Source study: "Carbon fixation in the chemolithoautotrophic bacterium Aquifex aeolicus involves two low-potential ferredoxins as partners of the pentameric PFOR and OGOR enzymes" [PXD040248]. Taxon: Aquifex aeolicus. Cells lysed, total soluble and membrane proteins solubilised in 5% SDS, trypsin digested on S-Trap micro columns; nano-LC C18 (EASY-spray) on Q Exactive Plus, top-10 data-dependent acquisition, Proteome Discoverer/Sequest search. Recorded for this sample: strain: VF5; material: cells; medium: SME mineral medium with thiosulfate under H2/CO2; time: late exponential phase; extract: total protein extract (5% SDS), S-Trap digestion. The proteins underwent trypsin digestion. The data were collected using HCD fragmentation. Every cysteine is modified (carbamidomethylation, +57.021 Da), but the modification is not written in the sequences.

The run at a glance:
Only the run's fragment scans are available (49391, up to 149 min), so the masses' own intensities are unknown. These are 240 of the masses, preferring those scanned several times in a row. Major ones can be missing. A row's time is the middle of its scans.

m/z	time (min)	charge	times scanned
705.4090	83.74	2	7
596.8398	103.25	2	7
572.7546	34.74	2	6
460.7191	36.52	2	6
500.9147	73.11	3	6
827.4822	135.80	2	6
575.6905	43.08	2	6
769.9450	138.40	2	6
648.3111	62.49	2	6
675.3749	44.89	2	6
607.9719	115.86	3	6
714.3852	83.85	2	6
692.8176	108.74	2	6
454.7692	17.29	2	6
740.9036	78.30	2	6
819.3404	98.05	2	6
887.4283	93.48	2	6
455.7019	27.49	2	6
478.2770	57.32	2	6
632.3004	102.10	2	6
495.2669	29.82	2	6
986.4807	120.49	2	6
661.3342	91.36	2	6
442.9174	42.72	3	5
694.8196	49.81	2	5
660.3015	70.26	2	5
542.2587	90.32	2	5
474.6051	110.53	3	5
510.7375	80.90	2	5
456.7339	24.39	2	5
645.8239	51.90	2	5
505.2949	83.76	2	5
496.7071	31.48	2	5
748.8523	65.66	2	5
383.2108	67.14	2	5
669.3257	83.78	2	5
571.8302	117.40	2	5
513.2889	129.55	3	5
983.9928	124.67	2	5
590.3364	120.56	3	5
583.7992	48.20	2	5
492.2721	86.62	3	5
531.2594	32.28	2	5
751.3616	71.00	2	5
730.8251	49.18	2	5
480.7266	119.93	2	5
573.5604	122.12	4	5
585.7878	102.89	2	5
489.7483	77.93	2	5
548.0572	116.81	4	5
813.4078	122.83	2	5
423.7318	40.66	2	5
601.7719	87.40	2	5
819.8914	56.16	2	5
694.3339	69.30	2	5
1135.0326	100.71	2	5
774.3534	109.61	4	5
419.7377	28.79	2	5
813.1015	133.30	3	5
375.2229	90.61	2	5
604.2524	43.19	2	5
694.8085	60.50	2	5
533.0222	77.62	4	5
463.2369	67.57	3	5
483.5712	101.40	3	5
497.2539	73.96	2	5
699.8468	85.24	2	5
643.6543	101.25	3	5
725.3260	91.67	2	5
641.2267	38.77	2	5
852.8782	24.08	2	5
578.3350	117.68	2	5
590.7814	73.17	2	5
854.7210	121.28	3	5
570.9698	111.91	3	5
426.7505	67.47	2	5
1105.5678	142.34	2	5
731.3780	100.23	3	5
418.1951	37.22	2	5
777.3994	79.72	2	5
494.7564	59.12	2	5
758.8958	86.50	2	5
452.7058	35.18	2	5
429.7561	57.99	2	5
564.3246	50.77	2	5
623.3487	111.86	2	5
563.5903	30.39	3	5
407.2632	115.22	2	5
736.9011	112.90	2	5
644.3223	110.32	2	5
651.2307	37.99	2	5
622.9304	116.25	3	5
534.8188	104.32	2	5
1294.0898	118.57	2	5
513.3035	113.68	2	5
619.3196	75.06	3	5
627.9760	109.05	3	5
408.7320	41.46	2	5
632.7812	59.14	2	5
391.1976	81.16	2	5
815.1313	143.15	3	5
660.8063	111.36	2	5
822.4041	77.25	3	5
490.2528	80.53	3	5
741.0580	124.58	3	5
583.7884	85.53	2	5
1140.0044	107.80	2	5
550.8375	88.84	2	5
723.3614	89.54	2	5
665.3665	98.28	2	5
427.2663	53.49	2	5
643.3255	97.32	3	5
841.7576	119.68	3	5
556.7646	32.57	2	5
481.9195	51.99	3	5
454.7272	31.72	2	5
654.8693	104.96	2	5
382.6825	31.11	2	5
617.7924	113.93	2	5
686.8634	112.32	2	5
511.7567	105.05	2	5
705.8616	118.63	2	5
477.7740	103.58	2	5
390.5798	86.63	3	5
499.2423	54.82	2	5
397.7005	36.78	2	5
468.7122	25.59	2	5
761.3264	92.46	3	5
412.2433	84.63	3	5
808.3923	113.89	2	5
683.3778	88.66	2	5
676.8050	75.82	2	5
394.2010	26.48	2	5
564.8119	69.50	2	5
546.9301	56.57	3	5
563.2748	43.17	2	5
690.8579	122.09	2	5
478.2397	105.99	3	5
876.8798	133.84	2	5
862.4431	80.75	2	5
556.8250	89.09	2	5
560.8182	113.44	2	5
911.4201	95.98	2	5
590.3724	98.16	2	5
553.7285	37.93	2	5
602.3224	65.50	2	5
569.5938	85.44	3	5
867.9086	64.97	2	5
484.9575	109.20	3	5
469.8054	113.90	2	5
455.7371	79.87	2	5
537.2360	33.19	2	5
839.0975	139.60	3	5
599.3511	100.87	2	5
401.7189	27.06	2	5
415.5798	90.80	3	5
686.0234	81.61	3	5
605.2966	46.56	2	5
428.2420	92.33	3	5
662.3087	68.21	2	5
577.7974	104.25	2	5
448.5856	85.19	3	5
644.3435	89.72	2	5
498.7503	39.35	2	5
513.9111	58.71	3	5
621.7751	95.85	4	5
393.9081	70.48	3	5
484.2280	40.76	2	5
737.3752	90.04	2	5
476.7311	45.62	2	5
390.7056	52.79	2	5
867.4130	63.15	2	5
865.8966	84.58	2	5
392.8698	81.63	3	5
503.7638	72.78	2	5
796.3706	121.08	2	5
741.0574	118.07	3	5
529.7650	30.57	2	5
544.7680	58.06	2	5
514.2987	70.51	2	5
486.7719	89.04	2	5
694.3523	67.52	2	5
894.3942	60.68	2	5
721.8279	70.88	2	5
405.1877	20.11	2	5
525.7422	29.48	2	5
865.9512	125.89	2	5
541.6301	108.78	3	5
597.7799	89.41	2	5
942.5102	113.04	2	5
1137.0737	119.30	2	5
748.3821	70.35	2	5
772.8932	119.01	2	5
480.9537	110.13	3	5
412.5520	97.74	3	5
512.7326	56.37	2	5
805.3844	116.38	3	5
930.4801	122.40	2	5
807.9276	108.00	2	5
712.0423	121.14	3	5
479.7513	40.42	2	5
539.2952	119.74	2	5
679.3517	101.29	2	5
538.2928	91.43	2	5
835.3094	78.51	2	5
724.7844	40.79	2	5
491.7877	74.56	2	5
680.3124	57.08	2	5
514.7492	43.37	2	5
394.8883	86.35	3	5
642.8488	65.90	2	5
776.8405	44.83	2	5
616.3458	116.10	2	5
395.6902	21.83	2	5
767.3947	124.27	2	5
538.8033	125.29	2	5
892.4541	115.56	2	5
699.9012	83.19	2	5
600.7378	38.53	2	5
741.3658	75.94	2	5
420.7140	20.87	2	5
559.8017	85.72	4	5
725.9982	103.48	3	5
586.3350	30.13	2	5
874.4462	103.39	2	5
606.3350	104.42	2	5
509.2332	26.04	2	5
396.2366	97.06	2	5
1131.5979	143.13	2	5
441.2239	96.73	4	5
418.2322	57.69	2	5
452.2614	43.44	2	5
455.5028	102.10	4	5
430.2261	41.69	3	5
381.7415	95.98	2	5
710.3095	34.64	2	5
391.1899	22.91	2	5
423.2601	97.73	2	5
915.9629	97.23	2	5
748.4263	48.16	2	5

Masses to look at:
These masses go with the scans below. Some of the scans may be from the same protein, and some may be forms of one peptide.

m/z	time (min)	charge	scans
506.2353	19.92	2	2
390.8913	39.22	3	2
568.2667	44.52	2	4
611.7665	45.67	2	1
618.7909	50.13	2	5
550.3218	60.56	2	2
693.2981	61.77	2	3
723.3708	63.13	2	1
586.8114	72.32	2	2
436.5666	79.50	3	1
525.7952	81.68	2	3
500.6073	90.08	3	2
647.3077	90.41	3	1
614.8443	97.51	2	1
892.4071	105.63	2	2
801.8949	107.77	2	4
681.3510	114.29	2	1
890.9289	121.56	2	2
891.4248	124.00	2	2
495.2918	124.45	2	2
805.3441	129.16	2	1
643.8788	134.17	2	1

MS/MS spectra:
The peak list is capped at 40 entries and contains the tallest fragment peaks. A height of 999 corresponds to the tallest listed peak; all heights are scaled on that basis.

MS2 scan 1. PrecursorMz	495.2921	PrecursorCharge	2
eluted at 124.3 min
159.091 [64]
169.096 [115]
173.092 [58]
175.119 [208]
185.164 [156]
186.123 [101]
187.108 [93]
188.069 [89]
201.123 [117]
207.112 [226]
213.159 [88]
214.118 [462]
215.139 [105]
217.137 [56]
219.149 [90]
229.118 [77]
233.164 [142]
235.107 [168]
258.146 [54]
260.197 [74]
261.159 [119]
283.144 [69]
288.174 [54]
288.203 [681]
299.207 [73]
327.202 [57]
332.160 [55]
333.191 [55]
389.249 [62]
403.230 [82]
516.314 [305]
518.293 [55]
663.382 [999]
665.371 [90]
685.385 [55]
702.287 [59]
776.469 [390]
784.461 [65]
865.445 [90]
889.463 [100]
ID: GGVIFIDLR (0.99)
Fragment assignments: 663.382 -> y5; 288.203 -> y2; 214.118 -> b3; 776.469 -> y6; 516.314 -> y4; 175.119 -> y1; 185.164 -> VI-CO internal; 233.164 -> IF-CO internal; 261.159 -> IF internal; 201.123 -> ID-CO internal; 186.123 -> a3; 213.159 -> VI internal; 403.230 -> y3; 229.118 -> ID internal; 299.207 -> a4; 327.202 -> b4

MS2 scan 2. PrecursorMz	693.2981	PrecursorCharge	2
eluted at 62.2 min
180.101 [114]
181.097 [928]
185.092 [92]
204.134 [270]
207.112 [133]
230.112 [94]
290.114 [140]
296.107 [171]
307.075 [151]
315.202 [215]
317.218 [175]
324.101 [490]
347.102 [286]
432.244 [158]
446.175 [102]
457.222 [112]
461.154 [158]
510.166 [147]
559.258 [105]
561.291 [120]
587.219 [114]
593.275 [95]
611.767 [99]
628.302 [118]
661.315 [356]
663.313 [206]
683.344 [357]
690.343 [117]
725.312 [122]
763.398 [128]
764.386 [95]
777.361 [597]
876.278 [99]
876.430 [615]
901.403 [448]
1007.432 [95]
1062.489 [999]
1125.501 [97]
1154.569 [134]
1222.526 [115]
ID: YCGEVSEEDIGK (0.99)
Fragment assignments: 1062.489 -> y10; 876.430 -> y8; 777.361 -> y7; 324.101 -> b2; 347.102 -> CGE internal; 204.134 -> y2; 317.218 -> y3; 296.107 -> a2; 461.154 -> SEED internal; 432.244 -> y4; 510.166 -> b4; 561.291 -> y5; 1222.526 -> y11; 611.767 -> y11++

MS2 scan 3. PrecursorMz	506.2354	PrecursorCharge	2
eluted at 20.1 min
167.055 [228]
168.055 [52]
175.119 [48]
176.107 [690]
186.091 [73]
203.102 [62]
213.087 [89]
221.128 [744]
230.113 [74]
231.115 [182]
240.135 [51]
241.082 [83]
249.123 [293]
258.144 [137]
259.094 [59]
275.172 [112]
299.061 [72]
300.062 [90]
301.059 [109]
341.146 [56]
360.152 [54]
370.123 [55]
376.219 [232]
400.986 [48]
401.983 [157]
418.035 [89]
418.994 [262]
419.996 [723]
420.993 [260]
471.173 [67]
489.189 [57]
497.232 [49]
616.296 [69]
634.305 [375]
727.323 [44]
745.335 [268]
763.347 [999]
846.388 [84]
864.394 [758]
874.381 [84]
ID: FTEEETQK (0.99)
Fragment assignments: 763.347 -> y6; 864.394 -> y7; 221.128 -> a2; 634.305 -> y5; 249.123 -> b2; 745.335 -> y6-H2O; 376.219 -> y3; 231.115 -> b2-H2O; 258.144 -> y2-NH3; 275.172 -> y2; 846.388 -> y7-H2O; 241.082 -> EE-H2O internal; 230.113 -> TQ internal; 616.296 -> y5-H2O; 259.094 -> EE internal; 360.152 -> b3-H2O; 497.232 -> p-H2O++

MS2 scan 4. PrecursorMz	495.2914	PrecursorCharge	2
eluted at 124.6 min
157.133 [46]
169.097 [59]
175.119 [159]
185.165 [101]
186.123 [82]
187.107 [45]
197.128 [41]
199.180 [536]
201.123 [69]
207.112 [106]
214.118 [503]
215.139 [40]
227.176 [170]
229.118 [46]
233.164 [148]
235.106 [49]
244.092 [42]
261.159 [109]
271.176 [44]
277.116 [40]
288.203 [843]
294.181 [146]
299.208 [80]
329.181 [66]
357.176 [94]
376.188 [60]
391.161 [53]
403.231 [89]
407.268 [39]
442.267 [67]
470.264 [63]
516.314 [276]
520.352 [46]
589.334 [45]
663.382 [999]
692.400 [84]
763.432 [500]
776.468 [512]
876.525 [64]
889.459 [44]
Same precursor as scan 1 and at about the same time. Shared peaks include scan 1's b3, y1, y2, y3, y4, y5 and y6.
ID: GGVIFIDLR (0.99)
Fragment assignments: 663.382 -> y5; 288.203 -> y2; 776.468 -> y6; 214.118 -> b3; 516.314 -> y4; 175.119 -> y1; 233.164 -> IF-CO internal; 261.159 -> IF internal; 403.231 -> y3; 186.123 -> a3; 201.123 -> ID-CO internal; 376.188 -> FID internal; 229.118 -> ID internal; 271.176 -> y2-NH3

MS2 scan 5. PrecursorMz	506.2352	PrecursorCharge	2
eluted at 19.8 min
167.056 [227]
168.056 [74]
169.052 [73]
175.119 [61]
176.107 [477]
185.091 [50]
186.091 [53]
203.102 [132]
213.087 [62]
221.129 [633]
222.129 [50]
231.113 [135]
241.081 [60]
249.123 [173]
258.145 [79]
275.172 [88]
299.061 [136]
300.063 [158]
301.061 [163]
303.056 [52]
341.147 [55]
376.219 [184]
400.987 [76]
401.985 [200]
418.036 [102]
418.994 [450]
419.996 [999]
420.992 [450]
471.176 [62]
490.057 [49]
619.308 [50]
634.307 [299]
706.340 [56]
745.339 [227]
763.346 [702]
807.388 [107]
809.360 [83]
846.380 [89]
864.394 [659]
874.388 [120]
The same precursor as scan 3 and at about the same time. Recurring here: scan 3's b2, y2, y3, y5, y6 and y7.
ID: FTEEETQK (0.99)
Fragment assignments: 763.346 -> y6; 864.394 -> y7; 221.129 -> a2; 634.307 -> y5; 745.339 -> y6-H2O; 376.219 -> y3; 249.123 -> b2; 231.113 -> b2-H2O; 846.380 -> y7-H2O; 275.172 -> y2; 258.145 -> y2-NH3

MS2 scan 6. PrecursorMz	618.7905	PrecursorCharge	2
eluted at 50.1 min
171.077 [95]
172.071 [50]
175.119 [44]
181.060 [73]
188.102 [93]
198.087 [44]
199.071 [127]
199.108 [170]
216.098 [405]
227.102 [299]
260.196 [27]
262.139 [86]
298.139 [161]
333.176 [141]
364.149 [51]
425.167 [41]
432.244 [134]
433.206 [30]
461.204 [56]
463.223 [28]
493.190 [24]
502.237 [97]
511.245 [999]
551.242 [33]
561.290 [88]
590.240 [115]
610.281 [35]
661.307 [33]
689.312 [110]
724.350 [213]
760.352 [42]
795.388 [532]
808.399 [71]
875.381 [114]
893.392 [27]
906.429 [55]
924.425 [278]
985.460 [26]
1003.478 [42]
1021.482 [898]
ID: TNPEAYEVADK (0.99)
Fragment assignments: 511.245 -> y9++; 1021.482 -> y9; 795.388 -> y7; 216.098 -> b2; 227.102 -> PE internal; 924.425 -> y8; 724.350 -> y6; 199.108 -> PE-CO internal; 298.139 -> PEA internal; 333.176 -> y3; 432.244 -> y4; 199.071 -> b2-NH3; 590.240 -> PEAYE internal; 689.312 -> PEAYEV internal; 502.237 -> y9-H2O++; 188.102 -> a2; 561.290 -> y5; 262.139 -> y2; 461.204 -> PEAY internal; 364.149 -> EAY internal; 198.087 -> b2-H2O; 1003.478 -> y9-H2O; 425.167 -> b4-NH3; 610.281 -> p-NH3++; 493.190 -> EAYE internal

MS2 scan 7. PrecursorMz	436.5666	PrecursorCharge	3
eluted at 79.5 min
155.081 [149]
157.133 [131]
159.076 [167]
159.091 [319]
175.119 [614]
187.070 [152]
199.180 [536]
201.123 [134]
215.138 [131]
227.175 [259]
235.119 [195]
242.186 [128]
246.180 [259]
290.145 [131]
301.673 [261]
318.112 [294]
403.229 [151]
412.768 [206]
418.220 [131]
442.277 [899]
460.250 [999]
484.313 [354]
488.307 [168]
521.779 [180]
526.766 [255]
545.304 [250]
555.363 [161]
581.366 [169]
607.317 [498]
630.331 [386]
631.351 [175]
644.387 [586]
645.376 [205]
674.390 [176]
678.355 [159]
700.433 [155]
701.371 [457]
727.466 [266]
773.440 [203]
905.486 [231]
ID: APPHGGLAFGLDR (0.99)
Fragment assignments: 460.250 -> y4; 175.119 -> y1; 607.317 -> y5; 701.371 -> b8; 630.331 -> b7; 905.486 -> y9; 521.779 -> y10++; 678.355 -> y6; 403.229 -> y3; 290.145 -> y2

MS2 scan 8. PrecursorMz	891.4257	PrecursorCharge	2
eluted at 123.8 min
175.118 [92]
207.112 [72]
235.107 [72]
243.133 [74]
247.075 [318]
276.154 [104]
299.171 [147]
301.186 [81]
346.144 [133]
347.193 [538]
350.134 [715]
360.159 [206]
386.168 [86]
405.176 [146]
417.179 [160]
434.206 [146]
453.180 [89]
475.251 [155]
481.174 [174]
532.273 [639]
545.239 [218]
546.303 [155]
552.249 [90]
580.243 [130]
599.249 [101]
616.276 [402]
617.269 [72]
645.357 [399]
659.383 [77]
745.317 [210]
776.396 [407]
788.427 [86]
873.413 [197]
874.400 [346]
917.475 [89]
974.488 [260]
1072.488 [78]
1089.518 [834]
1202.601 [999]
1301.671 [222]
ID: AYDMVLN[+0.9840]GEEIGGGSIR (0.99)
Fragment assignments: 1202.601 -> y12; 1089.518 -> y11; 350.134 -> b3; 247.075 -> DM internal; 974.488 -> y10; 1301.671 -> y13; 481.174 -> b4; 546.303 -> y6; 346.144 -> DMV internal; 580.243 -> b5; 175.118 -> y1; 552.249 -> a5; 453.180 -> a4; 917.475 -> y9; 788.427 -> y8; 1072.488 -> y11-NH3; 659.383 -> y7; 243.133 -> EI internal; 207.112 -> a2; 235.107 -> b2

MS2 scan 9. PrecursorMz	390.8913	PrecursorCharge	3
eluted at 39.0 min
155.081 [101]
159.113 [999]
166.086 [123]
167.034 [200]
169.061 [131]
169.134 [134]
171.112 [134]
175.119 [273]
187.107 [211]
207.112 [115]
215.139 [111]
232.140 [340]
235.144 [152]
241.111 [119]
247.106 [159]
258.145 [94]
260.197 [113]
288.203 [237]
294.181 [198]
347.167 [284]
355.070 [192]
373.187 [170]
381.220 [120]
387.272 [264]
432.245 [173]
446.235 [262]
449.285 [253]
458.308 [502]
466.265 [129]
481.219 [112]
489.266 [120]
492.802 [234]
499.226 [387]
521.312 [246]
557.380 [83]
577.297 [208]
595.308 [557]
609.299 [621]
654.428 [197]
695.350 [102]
ID: EGSSRPVAVLR (0.99)
Fragment assignments: 458.308 -> y4; 499.226 -> b5-H2O; 175.119 -> y1; 387.272 -> y3; 449.285 -> y8++; 521.312 -> y10++; 288.203 -> y2; 492.802 -> y9++; 654.428 -> y6; 169.061 -> b2-H2O; 695.350 -> b7-H2O; 557.380 -> y5

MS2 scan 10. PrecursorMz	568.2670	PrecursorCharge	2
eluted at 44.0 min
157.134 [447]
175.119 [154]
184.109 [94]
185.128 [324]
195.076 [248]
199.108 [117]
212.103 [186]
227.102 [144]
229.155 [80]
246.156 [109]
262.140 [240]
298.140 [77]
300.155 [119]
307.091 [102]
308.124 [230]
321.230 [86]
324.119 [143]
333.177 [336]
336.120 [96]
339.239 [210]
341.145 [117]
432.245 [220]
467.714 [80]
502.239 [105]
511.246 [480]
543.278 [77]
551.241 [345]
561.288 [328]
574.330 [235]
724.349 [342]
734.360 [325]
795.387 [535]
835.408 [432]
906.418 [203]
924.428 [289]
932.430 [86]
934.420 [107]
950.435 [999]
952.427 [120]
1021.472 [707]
Compared with scan 6, the neutral mass is about 101.05 Da lighter. Recurring here: that scan's y2, y3, y4, y5, y6, y7, y8 and y9++.
ID: NPEAYEVADK (0.99)
Fragment assignments: 795.387 -> y7; 511.246 -> y9++; 724.349 -> y6; 333.177 -> y3; 561.288 -> y5; 924.428 -> y8; 195.076 -> b2-NH3; 262.140 -> y2; 432.245 -> y4; 906.418 -> y8-H2O; 212.103 -> b2; 227.102 -> PE internal; 324.119 -> b3-NH3; 300.155 -> EVA internal; 199.108 -> PE-CO internal; 341.145 -> b3; 502.239 -> y9-H2O++; 184.109 -> a2; 298.140 -> PEA internal; 543.278 -> y5-H2O

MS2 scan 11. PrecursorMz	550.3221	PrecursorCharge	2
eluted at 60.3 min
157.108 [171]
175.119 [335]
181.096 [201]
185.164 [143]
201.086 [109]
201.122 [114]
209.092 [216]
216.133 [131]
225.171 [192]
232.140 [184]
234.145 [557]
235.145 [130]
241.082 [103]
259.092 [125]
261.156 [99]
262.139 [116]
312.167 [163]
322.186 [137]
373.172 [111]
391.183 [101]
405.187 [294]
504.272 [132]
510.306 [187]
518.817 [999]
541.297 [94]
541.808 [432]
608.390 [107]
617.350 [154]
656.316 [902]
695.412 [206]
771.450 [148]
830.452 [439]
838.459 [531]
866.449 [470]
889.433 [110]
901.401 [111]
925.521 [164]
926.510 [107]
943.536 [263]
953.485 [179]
ID: RIPIQYPGR (0.99)
Fragment assignments: 830.452 -> y7; 541.808 -> p-NH3++; 175.119 -> y1; 943.536 -> y8; 232.140 -> y2; 157.108 -> y1-H2O; 925.521 -> b8; 312.167 -> y3-NH3; 771.450 -> b6; 608.390 -> b5; 926.510 -> y8-NH3

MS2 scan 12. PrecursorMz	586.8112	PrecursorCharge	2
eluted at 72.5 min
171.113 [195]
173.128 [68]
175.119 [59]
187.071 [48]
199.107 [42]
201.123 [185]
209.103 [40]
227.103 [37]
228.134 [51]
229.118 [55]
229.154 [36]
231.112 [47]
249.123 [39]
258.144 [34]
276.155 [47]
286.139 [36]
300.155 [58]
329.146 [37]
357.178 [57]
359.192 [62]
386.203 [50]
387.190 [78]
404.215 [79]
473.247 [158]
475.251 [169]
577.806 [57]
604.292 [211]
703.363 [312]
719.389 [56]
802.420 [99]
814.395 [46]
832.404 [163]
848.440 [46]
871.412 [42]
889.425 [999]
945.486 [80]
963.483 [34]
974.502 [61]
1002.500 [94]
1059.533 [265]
ID: LGIGEVEAQEK (0.99)
Fragment assignments: 889.425 -> y8; 703.363 -> y6; 1059.533 -> y10; 604.292 -> y5; 171.113 -> b2; 201.123 -> EV-CO internal; 475.251 -> y4; 832.404 -> y7; 404.215 -> y3; 387.190 -> y3-NH3; 300.155 -> IGE internal; 357.178 -> GIGE internal; 577.806 -> p-H2O++; 229.118 -> EV internal; 228.134 -> GIG internal; 386.203 -> y3-H2O; 187.071 -> GE internal; 276.155 -> y2; 814.395 -> y7-H2O; 871.412 -> y8-H2O; 329.146 -> EAQ internal; 286.139 -> GEV internal; 258.144 -> y2-H2O

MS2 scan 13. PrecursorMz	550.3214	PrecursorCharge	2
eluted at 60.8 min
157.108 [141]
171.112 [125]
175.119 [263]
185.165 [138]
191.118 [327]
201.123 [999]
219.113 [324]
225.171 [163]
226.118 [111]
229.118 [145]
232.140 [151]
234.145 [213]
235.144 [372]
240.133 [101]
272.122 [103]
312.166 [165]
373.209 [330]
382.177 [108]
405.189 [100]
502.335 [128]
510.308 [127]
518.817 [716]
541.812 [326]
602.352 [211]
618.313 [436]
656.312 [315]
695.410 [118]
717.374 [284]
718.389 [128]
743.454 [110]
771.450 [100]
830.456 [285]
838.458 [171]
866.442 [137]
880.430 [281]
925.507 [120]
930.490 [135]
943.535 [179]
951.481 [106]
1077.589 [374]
The same precursor as scan 11 and at about the same time. Shared peaks include that scan's b6, y1, y2, y7 and y8.
ID: RIPIQYPGR (0.98)
Fragment assignments: 541.812 -> p-NH3++; 830.456 -> y7; 175.119 -> y1; 943.535 -> y8; 312.166 -> y3-NH3; 232.140 -> y2; 157.108 -> y1-H2O; 743.454 -> a6; 771.450 -> b6

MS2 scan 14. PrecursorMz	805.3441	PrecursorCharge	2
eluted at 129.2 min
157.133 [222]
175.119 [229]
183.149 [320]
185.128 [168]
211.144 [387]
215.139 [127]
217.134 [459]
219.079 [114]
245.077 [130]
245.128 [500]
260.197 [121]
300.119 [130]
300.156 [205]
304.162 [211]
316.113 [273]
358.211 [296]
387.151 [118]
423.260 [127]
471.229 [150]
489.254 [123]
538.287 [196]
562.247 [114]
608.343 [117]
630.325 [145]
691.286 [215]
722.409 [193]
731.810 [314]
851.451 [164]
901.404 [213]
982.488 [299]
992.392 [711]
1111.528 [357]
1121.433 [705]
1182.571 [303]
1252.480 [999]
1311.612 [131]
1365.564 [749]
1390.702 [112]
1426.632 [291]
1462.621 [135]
ID: FPLMEWDEEEER (0.99)
Fragment assignments: 1252.480 -> y9; 1365.564 -> y10; 992.392 -> y7; 1121.433 -> y8; 245.128 -> b2; 217.134 -> a2; 211.144 -> PL internal; 183.149 -> PL-CO internal; 731.810 -> y11++; 358.211 -> b3; 175.119 -> y1; 691.286 -> y5; 304.162 -> y2; 471.229 -> PLME internal; 1462.621 -> y11; 245.077 -> DE internal; 489.254 -> b4; 562.247 -> y4

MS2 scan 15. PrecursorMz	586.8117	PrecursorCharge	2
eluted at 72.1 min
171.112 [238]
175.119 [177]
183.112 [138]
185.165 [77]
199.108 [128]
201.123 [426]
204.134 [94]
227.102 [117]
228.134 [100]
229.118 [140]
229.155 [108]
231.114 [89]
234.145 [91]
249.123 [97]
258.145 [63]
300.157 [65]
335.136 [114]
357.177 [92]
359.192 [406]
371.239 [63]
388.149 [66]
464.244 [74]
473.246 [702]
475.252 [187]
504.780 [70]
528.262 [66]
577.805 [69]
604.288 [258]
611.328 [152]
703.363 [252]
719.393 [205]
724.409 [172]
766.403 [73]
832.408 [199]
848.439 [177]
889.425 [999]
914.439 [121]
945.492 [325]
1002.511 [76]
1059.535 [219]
The same precursor as scan 12 and at about the same time. Shared peaks include scan 12's b2, y4, y5, y6, y7, y8 and y10.
ID: LGIGEVEAQEK (0.99)
Fragment assignments: 889.425 -> y8; 604.288 -> y5; 703.363 -> y6; 171.112 -> b2; 1059.535 -> y10; 832.408 -> y7; 475.252 -> y4; 228.134 -> GIG internal; 357.177 -> GIGE internal; 1002.511 -> y9; 577.805 -> p-H2O++; 300.157 -> IGE internal; 258.145 -> y2-H2O

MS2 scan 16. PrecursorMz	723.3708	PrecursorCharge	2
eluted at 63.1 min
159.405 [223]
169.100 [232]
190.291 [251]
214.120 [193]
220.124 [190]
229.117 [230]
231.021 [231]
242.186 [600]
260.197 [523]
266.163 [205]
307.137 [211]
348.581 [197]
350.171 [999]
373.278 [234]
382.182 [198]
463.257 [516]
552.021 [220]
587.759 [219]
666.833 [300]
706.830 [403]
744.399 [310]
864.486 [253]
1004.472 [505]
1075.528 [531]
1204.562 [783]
ID: LKEALEEEDLEK (0.90)
Fragment assignments: 1204.562 -> y10; 242.186 -> b2; 1075.528 -> y9; 1004.472 -> y8; 666.833 -> y11++

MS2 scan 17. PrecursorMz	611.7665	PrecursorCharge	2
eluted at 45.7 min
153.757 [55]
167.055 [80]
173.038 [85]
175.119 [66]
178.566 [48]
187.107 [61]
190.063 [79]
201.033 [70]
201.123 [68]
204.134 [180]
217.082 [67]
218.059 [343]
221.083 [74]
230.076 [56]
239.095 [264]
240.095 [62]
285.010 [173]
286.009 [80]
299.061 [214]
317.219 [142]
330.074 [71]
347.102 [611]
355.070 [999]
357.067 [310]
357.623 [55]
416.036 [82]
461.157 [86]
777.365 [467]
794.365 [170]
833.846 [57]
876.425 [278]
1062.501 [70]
Compared with scan 2, this peptide measures about 163.06 Da lighter. Shared peaks include scan 2's y2, y3, y7, y8 and y10. Shifted by that mass: scan 2's b4 to 347.102 (b3 here).
ID: CGEVSEEDIGK (0.99)
Fragment assignments: 347.102 -> b3; 777.365 -> y7; 218.059 -> b2; 876.425 -> y8; 204.134 -> y2; 317.219 -> y3; 190.063 -> a2; 1062.501 -> y10; 217.082 -> SE internal; 187.107 -> y2-NH3

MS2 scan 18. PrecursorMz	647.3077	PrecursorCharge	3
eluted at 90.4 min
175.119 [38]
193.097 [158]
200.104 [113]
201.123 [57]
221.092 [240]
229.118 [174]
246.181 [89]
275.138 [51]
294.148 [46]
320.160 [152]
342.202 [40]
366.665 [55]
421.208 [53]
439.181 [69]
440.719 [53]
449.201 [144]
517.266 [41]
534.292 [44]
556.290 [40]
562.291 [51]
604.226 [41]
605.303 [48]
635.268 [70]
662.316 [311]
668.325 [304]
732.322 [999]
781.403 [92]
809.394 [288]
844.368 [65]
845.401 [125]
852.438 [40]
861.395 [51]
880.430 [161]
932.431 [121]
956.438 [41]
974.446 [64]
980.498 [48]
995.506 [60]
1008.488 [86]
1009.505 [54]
ID: RGDLYGFAQAQAGDEDVK (0.90)
Fragment assignments: 668.325 -> b13++; 809.394 -> b7; 880.430 -> b8; 932.431 -> y9; 781.403 -> a7; 246.181 -> y2; 1008.488 -> b9; 844.368 -> y8-NH3; 440.719 -> b8++; 861.395 -> y8; 605.303 -> b5; 980.498 -> a9; 294.148 -> b5-H2O++; 852.438 -> a8
Apparently also in the isolation window: GYVELPPEDM[+15.9949]K, charge 2, m/z 647.31; its peaks: 221.092 -> b2; 320.160 -> b3; 449.201 -> b4; 562.291 -> b5; 635.268 -> y5; 732.322 -> y6; 845.401 -> y7; 974.446 -> y8

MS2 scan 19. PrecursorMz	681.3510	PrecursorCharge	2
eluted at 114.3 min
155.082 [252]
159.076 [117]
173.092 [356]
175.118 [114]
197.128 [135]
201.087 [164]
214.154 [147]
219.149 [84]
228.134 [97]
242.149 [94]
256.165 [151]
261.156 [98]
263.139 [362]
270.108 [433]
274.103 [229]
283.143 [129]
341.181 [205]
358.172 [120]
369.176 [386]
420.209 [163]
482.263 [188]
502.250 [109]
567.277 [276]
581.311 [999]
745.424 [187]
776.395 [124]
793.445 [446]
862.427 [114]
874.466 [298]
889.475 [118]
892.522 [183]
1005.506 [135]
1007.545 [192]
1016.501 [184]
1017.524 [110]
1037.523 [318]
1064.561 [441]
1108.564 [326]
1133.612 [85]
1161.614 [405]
ID: AEPGDVILFSADK (0.99)
Fragment assignments: 581.311 -> y11++; 793.445 -> y7; 1064.561 -> y10; 270.108 -> PGD internal; 1161.614 -> y11; 369.176 -> PGDV internal; 173.092 -> a2; 567.277 -> y5; 274.103 -> SAD internal; 1007.545 -> y9; 482.263 -> PGDVI internal; 201.087 -> b2; 420.209 -> y4

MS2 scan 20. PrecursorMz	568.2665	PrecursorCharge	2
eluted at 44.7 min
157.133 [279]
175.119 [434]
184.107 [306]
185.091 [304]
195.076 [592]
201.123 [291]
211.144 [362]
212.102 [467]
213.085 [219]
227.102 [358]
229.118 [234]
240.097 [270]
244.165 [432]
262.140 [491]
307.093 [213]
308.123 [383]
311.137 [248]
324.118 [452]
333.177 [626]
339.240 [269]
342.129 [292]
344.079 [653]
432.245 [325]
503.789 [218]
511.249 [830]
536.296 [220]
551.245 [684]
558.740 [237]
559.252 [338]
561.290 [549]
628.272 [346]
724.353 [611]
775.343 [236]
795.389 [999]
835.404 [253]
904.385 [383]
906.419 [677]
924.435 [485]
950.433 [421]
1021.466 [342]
Same precursor as scan 10. Recurring here: that scan's y2, y3, y4, y5, y6, y7, y8 and y9++.
ID: NPEAYEVADK (0.99)
Fragment assignments: 795.389 -> y7; 511.249 -> y9++; 906.419 -> y8-H2O; 333.177 -> y3; 724.353 -> y6; 195.076 -> b2-NH3; 561.290 -> y5; 262.140 -> y2; 924.435 -> y8; 212.102 -> b2; 324.118 -> b3-NH3; 227.102 -> PE internal; 432.245 -> y4; 184.107 -> a2; 201.123 -> EV-CO internal; 229.118 -> EV internal

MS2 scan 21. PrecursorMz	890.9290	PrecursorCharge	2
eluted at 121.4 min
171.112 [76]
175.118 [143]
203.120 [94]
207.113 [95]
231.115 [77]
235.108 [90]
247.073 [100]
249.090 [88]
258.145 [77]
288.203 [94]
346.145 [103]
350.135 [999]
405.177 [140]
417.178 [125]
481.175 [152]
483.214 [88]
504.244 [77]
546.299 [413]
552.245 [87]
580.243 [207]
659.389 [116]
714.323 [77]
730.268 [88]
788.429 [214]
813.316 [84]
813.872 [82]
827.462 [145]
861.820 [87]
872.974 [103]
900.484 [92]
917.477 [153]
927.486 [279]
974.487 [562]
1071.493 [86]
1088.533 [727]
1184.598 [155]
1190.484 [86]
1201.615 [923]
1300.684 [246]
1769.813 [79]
Against scan 8, the neutral mass is about 0.99 Da lighter. Recurring here: scan 8's b4, b5, y1, y6, y7, y8, y9 and y10. Shifted by that mass: that scan's y11 to 1088.533, y12 to 1201.615, y13 to 1300.684.
ID: AYDMVLNGEEIGGGSIR (0.99)
Fragment assignments: 350.135 -> b3; 1201.615 -> y12; 1088.533 -> y11; 974.487 -> y10; 546.299 -> y6; 1300.684 -> y13; 788.429 -> y8; 580.243 -> b5; 1184.598 -> y12-NH3; 917.477 -> y9; 481.175 -> b4; 175.118 -> y1; 659.389 -> y7; 346.145 -> DMV internal; 247.073 -> DM internal; 207.113 -> a2; 288.203 -> y2; 203.120 -> MV-CO internal; 235.108 -> b2; 552.245 -> a5; 258.145 -> GSI internal; 231.115 -> MV internal; 171.112 -> IG internal

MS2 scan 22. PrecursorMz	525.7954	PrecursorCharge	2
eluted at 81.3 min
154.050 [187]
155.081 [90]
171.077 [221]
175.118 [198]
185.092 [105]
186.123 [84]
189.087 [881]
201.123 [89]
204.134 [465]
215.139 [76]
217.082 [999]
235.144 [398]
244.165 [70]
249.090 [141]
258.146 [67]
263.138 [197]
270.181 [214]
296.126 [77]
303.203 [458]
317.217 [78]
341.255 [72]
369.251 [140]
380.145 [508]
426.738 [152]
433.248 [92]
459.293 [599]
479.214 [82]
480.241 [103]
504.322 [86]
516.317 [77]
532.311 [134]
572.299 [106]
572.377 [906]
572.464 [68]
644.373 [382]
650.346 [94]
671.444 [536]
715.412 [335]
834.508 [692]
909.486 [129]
ID: SEYVIGVVGK (0.99)
Fragment assignments: 217.082 -> b2; 572.377 -> y6; 189.087 -> a2; 834.508 -> y8; 459.293 -> y5; 671.444 -> y7; 380.145 -> b3; 204.134 -> y2; 303.203 -> y3; 235.144 -> YV-CO internal; 270.181 -> VIG internal; 263.138 -> YV internal; 369.251 -> VIGV internal; 186.123 -> y2-H2O; 479.214 -> b4
Apparently also in the isolation window: M[+15.9949]EGVSFGHAGAIVER, charge 3, m/z 525.92; its peaks: 175.118 -> y1; 516.317 -> y4; 644.373 -> y6; 715.412 -> y7; 909.486 -> y9

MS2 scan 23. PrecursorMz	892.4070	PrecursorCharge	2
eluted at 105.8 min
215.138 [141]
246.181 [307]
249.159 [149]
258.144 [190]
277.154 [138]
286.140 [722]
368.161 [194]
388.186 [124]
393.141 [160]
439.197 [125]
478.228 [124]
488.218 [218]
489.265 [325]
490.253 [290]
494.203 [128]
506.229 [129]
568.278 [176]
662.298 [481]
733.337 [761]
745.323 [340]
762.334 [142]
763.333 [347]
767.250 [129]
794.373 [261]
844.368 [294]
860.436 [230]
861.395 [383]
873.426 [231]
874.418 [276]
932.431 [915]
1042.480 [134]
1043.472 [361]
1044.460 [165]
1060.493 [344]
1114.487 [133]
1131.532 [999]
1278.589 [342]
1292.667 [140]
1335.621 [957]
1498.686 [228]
Against scan 18, the neutral mass is about 156.10 Da lighter. Shared peaks include that scan's y2, y8 and y9.
ID: GDLYGFAQAQAGDEDVK (0.99)
Fragment assignments: 1131.532 -> y11; 1335.621 -> y13; 932.431 -> y9; 733.337 -> y7; 286.140 -> b3; 662.298 -> y6; 861.395 -> y8; 1043.472 -> y10-NH3; 1060.493 -> y10; 1278.589 -> y12; 246.181 -> y2; 844.368 -> y8-NH3; 490.253 -> y4; 1498.686 -> y14; 488.218 -> b5-H2O; 368.161 -> YGF internal; 258.144 -> a3; 249.159 -> LY-CO internal; 277.154 -> LY internal; 1042.480 -> y10-H2O; 506.229 -> b5; 439.197 -> YGFA internal; 478.228 -> a5

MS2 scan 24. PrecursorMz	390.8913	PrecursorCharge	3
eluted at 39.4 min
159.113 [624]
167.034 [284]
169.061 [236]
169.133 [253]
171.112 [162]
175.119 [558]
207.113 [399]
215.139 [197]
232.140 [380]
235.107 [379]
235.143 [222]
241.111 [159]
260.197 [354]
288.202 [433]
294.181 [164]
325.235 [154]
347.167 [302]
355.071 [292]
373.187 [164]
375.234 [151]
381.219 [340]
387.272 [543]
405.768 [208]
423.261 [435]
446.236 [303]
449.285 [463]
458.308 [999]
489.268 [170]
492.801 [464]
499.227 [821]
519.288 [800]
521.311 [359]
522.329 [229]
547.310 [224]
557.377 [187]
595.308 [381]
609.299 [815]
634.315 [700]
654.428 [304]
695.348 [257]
The same precursor as scan 9 and at about the same time. Recurring here: scan 9's y2, y3, y4, y5, y6, y8++, y9++ and y10++.
ID: EGSSRPVAVLR (0.99)
Fragment assignments: 458.308 -> y4; 499.227 -> b5-H2O; 175.119 -> y1; 387.272 -> y3; 492.801 -> y9++; 449.285 -> y8++; 288.202 -> y2; 521.311 -> y10++; 654.428 -> y6; 695.348 -> b7-H2O; 169.061 -> b2-H2O; 405.768 -> y7++; 557.377 -> y5

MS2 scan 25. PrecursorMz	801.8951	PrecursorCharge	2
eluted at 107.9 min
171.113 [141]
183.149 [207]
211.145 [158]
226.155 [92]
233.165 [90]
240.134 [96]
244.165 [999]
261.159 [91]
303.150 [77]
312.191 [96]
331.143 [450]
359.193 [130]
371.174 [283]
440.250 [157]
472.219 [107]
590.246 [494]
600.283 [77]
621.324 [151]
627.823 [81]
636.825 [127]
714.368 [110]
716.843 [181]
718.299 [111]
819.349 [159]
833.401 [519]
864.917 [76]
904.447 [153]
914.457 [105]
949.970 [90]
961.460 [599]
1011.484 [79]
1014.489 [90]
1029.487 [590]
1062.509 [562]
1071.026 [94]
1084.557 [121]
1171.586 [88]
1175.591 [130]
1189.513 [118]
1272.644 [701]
ID: GICPLTGAPDYVDPK (0.99)
Fragment assignments: 244.165 -> y2; 1272.644 -> y12; 961.460 -> y9; 1062.509 -> y10; 833.401 -> y7; 590.246 -> PDYVD internal; 331.143 -> b3; 371.174 -> ICP internal; 183.149 -> PL-CO internal; 716.843 -> y13++; 211.145 -> PL internal; 440.250 -> y4-H2O; 904.447 -> y8; 621.324 -> y5; 171.113 -> b2; 359.193 -> y3; 1175.591 -> y11; 636.825 -> y12++; 472.219 -> CPLT internal; 312.191 -> PLT internal; 226.155 -> y2-H2O; 627.823 -> y12-H2O++; 303.150 -> a3

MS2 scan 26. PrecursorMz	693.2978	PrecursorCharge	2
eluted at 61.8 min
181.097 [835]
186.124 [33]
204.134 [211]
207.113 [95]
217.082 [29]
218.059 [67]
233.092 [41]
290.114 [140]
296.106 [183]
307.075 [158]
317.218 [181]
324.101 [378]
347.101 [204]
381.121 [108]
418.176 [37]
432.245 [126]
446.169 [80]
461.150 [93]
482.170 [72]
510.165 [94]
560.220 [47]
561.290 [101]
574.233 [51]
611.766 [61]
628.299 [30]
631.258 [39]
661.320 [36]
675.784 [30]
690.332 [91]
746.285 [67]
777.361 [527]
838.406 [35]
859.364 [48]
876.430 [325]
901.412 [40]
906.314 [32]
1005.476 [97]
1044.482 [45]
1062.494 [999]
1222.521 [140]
Same precursor as scan 2 and at about the same time. The peaks in common include that scan's y3, y4, y5, y7, y8, y10, y11 and y11++.
ID: YCGEVSEEDIGK (0.99)
Fragment assignments: 1062.494 -> y10; 777.361 -> y7; 324.101 -> b2; 876.430 -> y8; 204.134 -> y2; 347.101 -> CGE internal; 296.106 -> a2; 317.218 -> y3; 1222.521 -> y11; 432.245 -> y4; 381.121 -> b3; 561.290 -> y5; 1005.476 -> y9; 510.165 -> b4; 461.150 -> SEED internal; 690.332 -> y6; 446.169 -> CGEV internal; 482.170 -> a4; 218.059 -> CG internal; 611.766 -> y11++; 1044.482 -> y10-H2O; 186.124 -> y2-H2O; 217.082 -> SE internal

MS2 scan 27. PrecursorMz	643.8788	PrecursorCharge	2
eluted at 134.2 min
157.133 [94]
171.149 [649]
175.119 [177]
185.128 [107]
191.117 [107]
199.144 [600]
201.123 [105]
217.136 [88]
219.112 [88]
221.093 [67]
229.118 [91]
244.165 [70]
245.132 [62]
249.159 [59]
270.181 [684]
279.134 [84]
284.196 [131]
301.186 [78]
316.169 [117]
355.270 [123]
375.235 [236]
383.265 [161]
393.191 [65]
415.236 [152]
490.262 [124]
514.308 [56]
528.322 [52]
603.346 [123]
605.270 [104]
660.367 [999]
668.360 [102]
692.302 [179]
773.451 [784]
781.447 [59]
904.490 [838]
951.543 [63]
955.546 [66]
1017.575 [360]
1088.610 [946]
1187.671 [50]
ID: VVALMLGLDSIR (0.99)
Fragment assignments: 660.367 -> y6; 1088.610 -> y10; 904.490 -> y8; 773.451 -> y7; 270.181 -> b3; 171.149 -> a2; 199.144 -> b2; 1017.575 -> y9; 375.235 -> y3; 175.119 -> y1; 383.265 -> b4; 415.236 -> VALM internal; 284.196 -> VAL internal; 490.262 -> y4; 603.346 -> y5; 355.270 -> a4; 316.169 -> ALM internal; 185.128 -> AL internal; 201.123 -> SI internal; 157.133 -> AL-CO internal; 229.118 -> LD internal; 217.136 -> LM-CO internal; 245.132 -> LM internal; 514.308 -> b5; 1187.671 -> y11
Apparently also in the isolation window: LPSGELAIVDEISPDSMR, charge 3, m/z 643.66; its peaks: 393.191 -> y3; 605.270 -> y5; 668.360 -> b7; 692.302 -> y6; 781.447 -> b8

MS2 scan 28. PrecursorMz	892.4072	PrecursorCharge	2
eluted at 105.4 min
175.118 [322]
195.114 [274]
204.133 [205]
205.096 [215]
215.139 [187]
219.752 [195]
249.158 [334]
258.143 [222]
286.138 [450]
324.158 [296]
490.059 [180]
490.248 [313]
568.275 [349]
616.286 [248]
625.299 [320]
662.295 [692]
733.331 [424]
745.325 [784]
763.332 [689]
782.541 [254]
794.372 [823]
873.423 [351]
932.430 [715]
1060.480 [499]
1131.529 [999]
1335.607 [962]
Same precursor as scan 23 and at about the same time. The peaks in common include that scan's b3, y4, y6, y7, y9, y10, y11 and y13.
ID: GDLYGFAQAQAGDEDVK (0.99)
Fragment assignments: 1131.529 -> y11; 1335.607 -> y13; 932.430 -> y9; 662.295 -> y6; 1060.480 -> y10; 286.138 -> b3; 733.331 -> y7; 490.248 -> y4; 258.143 -> a3; 205.096 -> GF internal

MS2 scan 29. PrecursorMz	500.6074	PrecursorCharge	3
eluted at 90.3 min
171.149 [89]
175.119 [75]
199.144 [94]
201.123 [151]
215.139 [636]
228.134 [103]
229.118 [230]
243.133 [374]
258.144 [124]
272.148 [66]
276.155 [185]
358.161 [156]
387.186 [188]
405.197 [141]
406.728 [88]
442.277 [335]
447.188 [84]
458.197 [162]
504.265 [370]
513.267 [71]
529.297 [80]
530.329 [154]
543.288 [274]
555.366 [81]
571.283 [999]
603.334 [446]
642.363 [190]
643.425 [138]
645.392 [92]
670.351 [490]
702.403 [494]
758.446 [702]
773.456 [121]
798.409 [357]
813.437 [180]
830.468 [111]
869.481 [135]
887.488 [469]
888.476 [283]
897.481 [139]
ID: DREGIVQVVVEEK (0.99)
Fragment assignments: 571.283 -> b5; 702.403 -> y6; 670.351 -> b6; 603.334 -> y5; 504.265 -> y4; 798.409 -> b7; 543.288 -> a5; 229.118 -> VE internal; 387.186 -> y3-H2O; 276.155 -> y2; 813.437 -> y7-NH3; 458.197 -> b4; 358.161 -> VEE internal; 201.123 -> VE-CO internal; 405.197 -> y3; 897.481 -> b8; 869.481 -> a8; 258.144 -> y2-H2O; 830.468 -> y7; 228.134 -> VQ internal; 199.144 -> VV internal; 171.149 -> VV-CO internal; 406.728 -> y7-H2O++

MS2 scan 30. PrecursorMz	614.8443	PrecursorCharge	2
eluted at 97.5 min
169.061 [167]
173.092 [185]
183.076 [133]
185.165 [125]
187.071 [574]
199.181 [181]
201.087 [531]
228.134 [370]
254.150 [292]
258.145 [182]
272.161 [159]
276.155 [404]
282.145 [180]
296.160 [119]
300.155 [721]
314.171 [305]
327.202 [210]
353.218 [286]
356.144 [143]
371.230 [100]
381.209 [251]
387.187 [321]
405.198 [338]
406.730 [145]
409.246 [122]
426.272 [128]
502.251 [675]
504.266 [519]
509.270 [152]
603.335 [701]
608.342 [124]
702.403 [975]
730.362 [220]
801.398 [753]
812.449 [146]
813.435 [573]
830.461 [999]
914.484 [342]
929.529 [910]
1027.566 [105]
Relative to scan 29, this peptide measures about 271.13 Da lighter. Shared peaks include scan 29's y2, y3, y4, y5, y6 and y7. Shifted by that mass: scan 29's b4 to 187.071 (b2 here), b5 to 300.155 (b3 here).
ID: EGIVQVVVEEK (0.99)
Fragment assignments: 830.461 -> y7; 702.403 -> y6; 929.529 -> y8; 300.155 -> b3; 603.335 -> y5; 187.071 -> b2; 813.435 -> y7-NH3; 504.266 -> y4; 276.155 -> y2; 228.134 -> VQ internal; 405.198 -> y3; 387.187 -> y3-H2O; 381.209 -> b4-H2O; 327.202 -> VQV internal; 258.145 -> y2-H2O; 282.145 -> b3-H2O; 169.061 -> b2-H2O; 272.161 -> a3; 509.270 -> b5-H2O; 812.449 -> y7-H2O; 406.730 -> y7-H2O++; 426.272 -> VQVV internal; 608.342 -> b6-H2O

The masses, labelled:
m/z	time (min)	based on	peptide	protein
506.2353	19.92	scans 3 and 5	FTEEETQK	aspS
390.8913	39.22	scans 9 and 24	EGSSRPVAVLR	aq_1241
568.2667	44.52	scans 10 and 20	NPEAYEVADK	aspS
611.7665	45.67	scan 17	CGEVSEEDIGK	aspS
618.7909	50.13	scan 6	TNPEAYEVADK	aspS
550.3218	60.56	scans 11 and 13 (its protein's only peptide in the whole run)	RIPIQYPGR	secY (rests on one peptide)
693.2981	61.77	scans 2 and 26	YCGEVSEEDIGK	aspS
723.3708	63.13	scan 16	LKEALEEEDLEK	aspS
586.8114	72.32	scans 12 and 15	LGIGEVEAQEK	aspS
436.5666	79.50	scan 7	APPHGGLAFGLDR	aspS
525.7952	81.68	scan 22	SEYVIGVVGK	aspS
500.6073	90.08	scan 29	DREGIVQVVVEEK	aspS
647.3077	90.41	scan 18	RGDLYGFAQAQAGDEDVK	aq_1241
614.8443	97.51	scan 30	EGIVQVVVEEK	aspS
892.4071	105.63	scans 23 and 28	GDLYGFAQAQAGDEDVK	aq_1241
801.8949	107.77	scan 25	GICPLTGAPDYVDPK	aspS
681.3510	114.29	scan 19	AEPGDVILFSADK	aspS
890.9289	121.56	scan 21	AYDMVLNGEEIGGGSIR	aspS
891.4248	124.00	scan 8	AYDMVLN[+0.9840]GEEIGGGSIR	aspS
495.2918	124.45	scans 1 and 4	GGVIFIDLR	aspS
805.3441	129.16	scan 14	FPLMEWDEEEER	aspS
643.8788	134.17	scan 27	VVALMLGLDSIR	aspS

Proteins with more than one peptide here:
- Scans 1, 2, 3, 4, 5, 6, 7, 8, 10, 12, 14, 15, 16, 17, 19, 20, 21, 22, 25, 26, 27, 29 and 30: 17 peptides of Aspartate--tRNA(Asp/Asn) ligase (aspS, O67589). These scans cover residues 13-24, 39-71, 74-83, 377-384, 391-403, 438-449, 468-479, 491-507, 521-531, 543-567 and 578-592 of its 603 residues.
- Scans 9, 18, 23, 24 and 28: 3 peptides of Uncharacterized protein aq_1241 (aq_1241, O67286). These scans cover residues 67-77 and 121-138 of its 150 residues.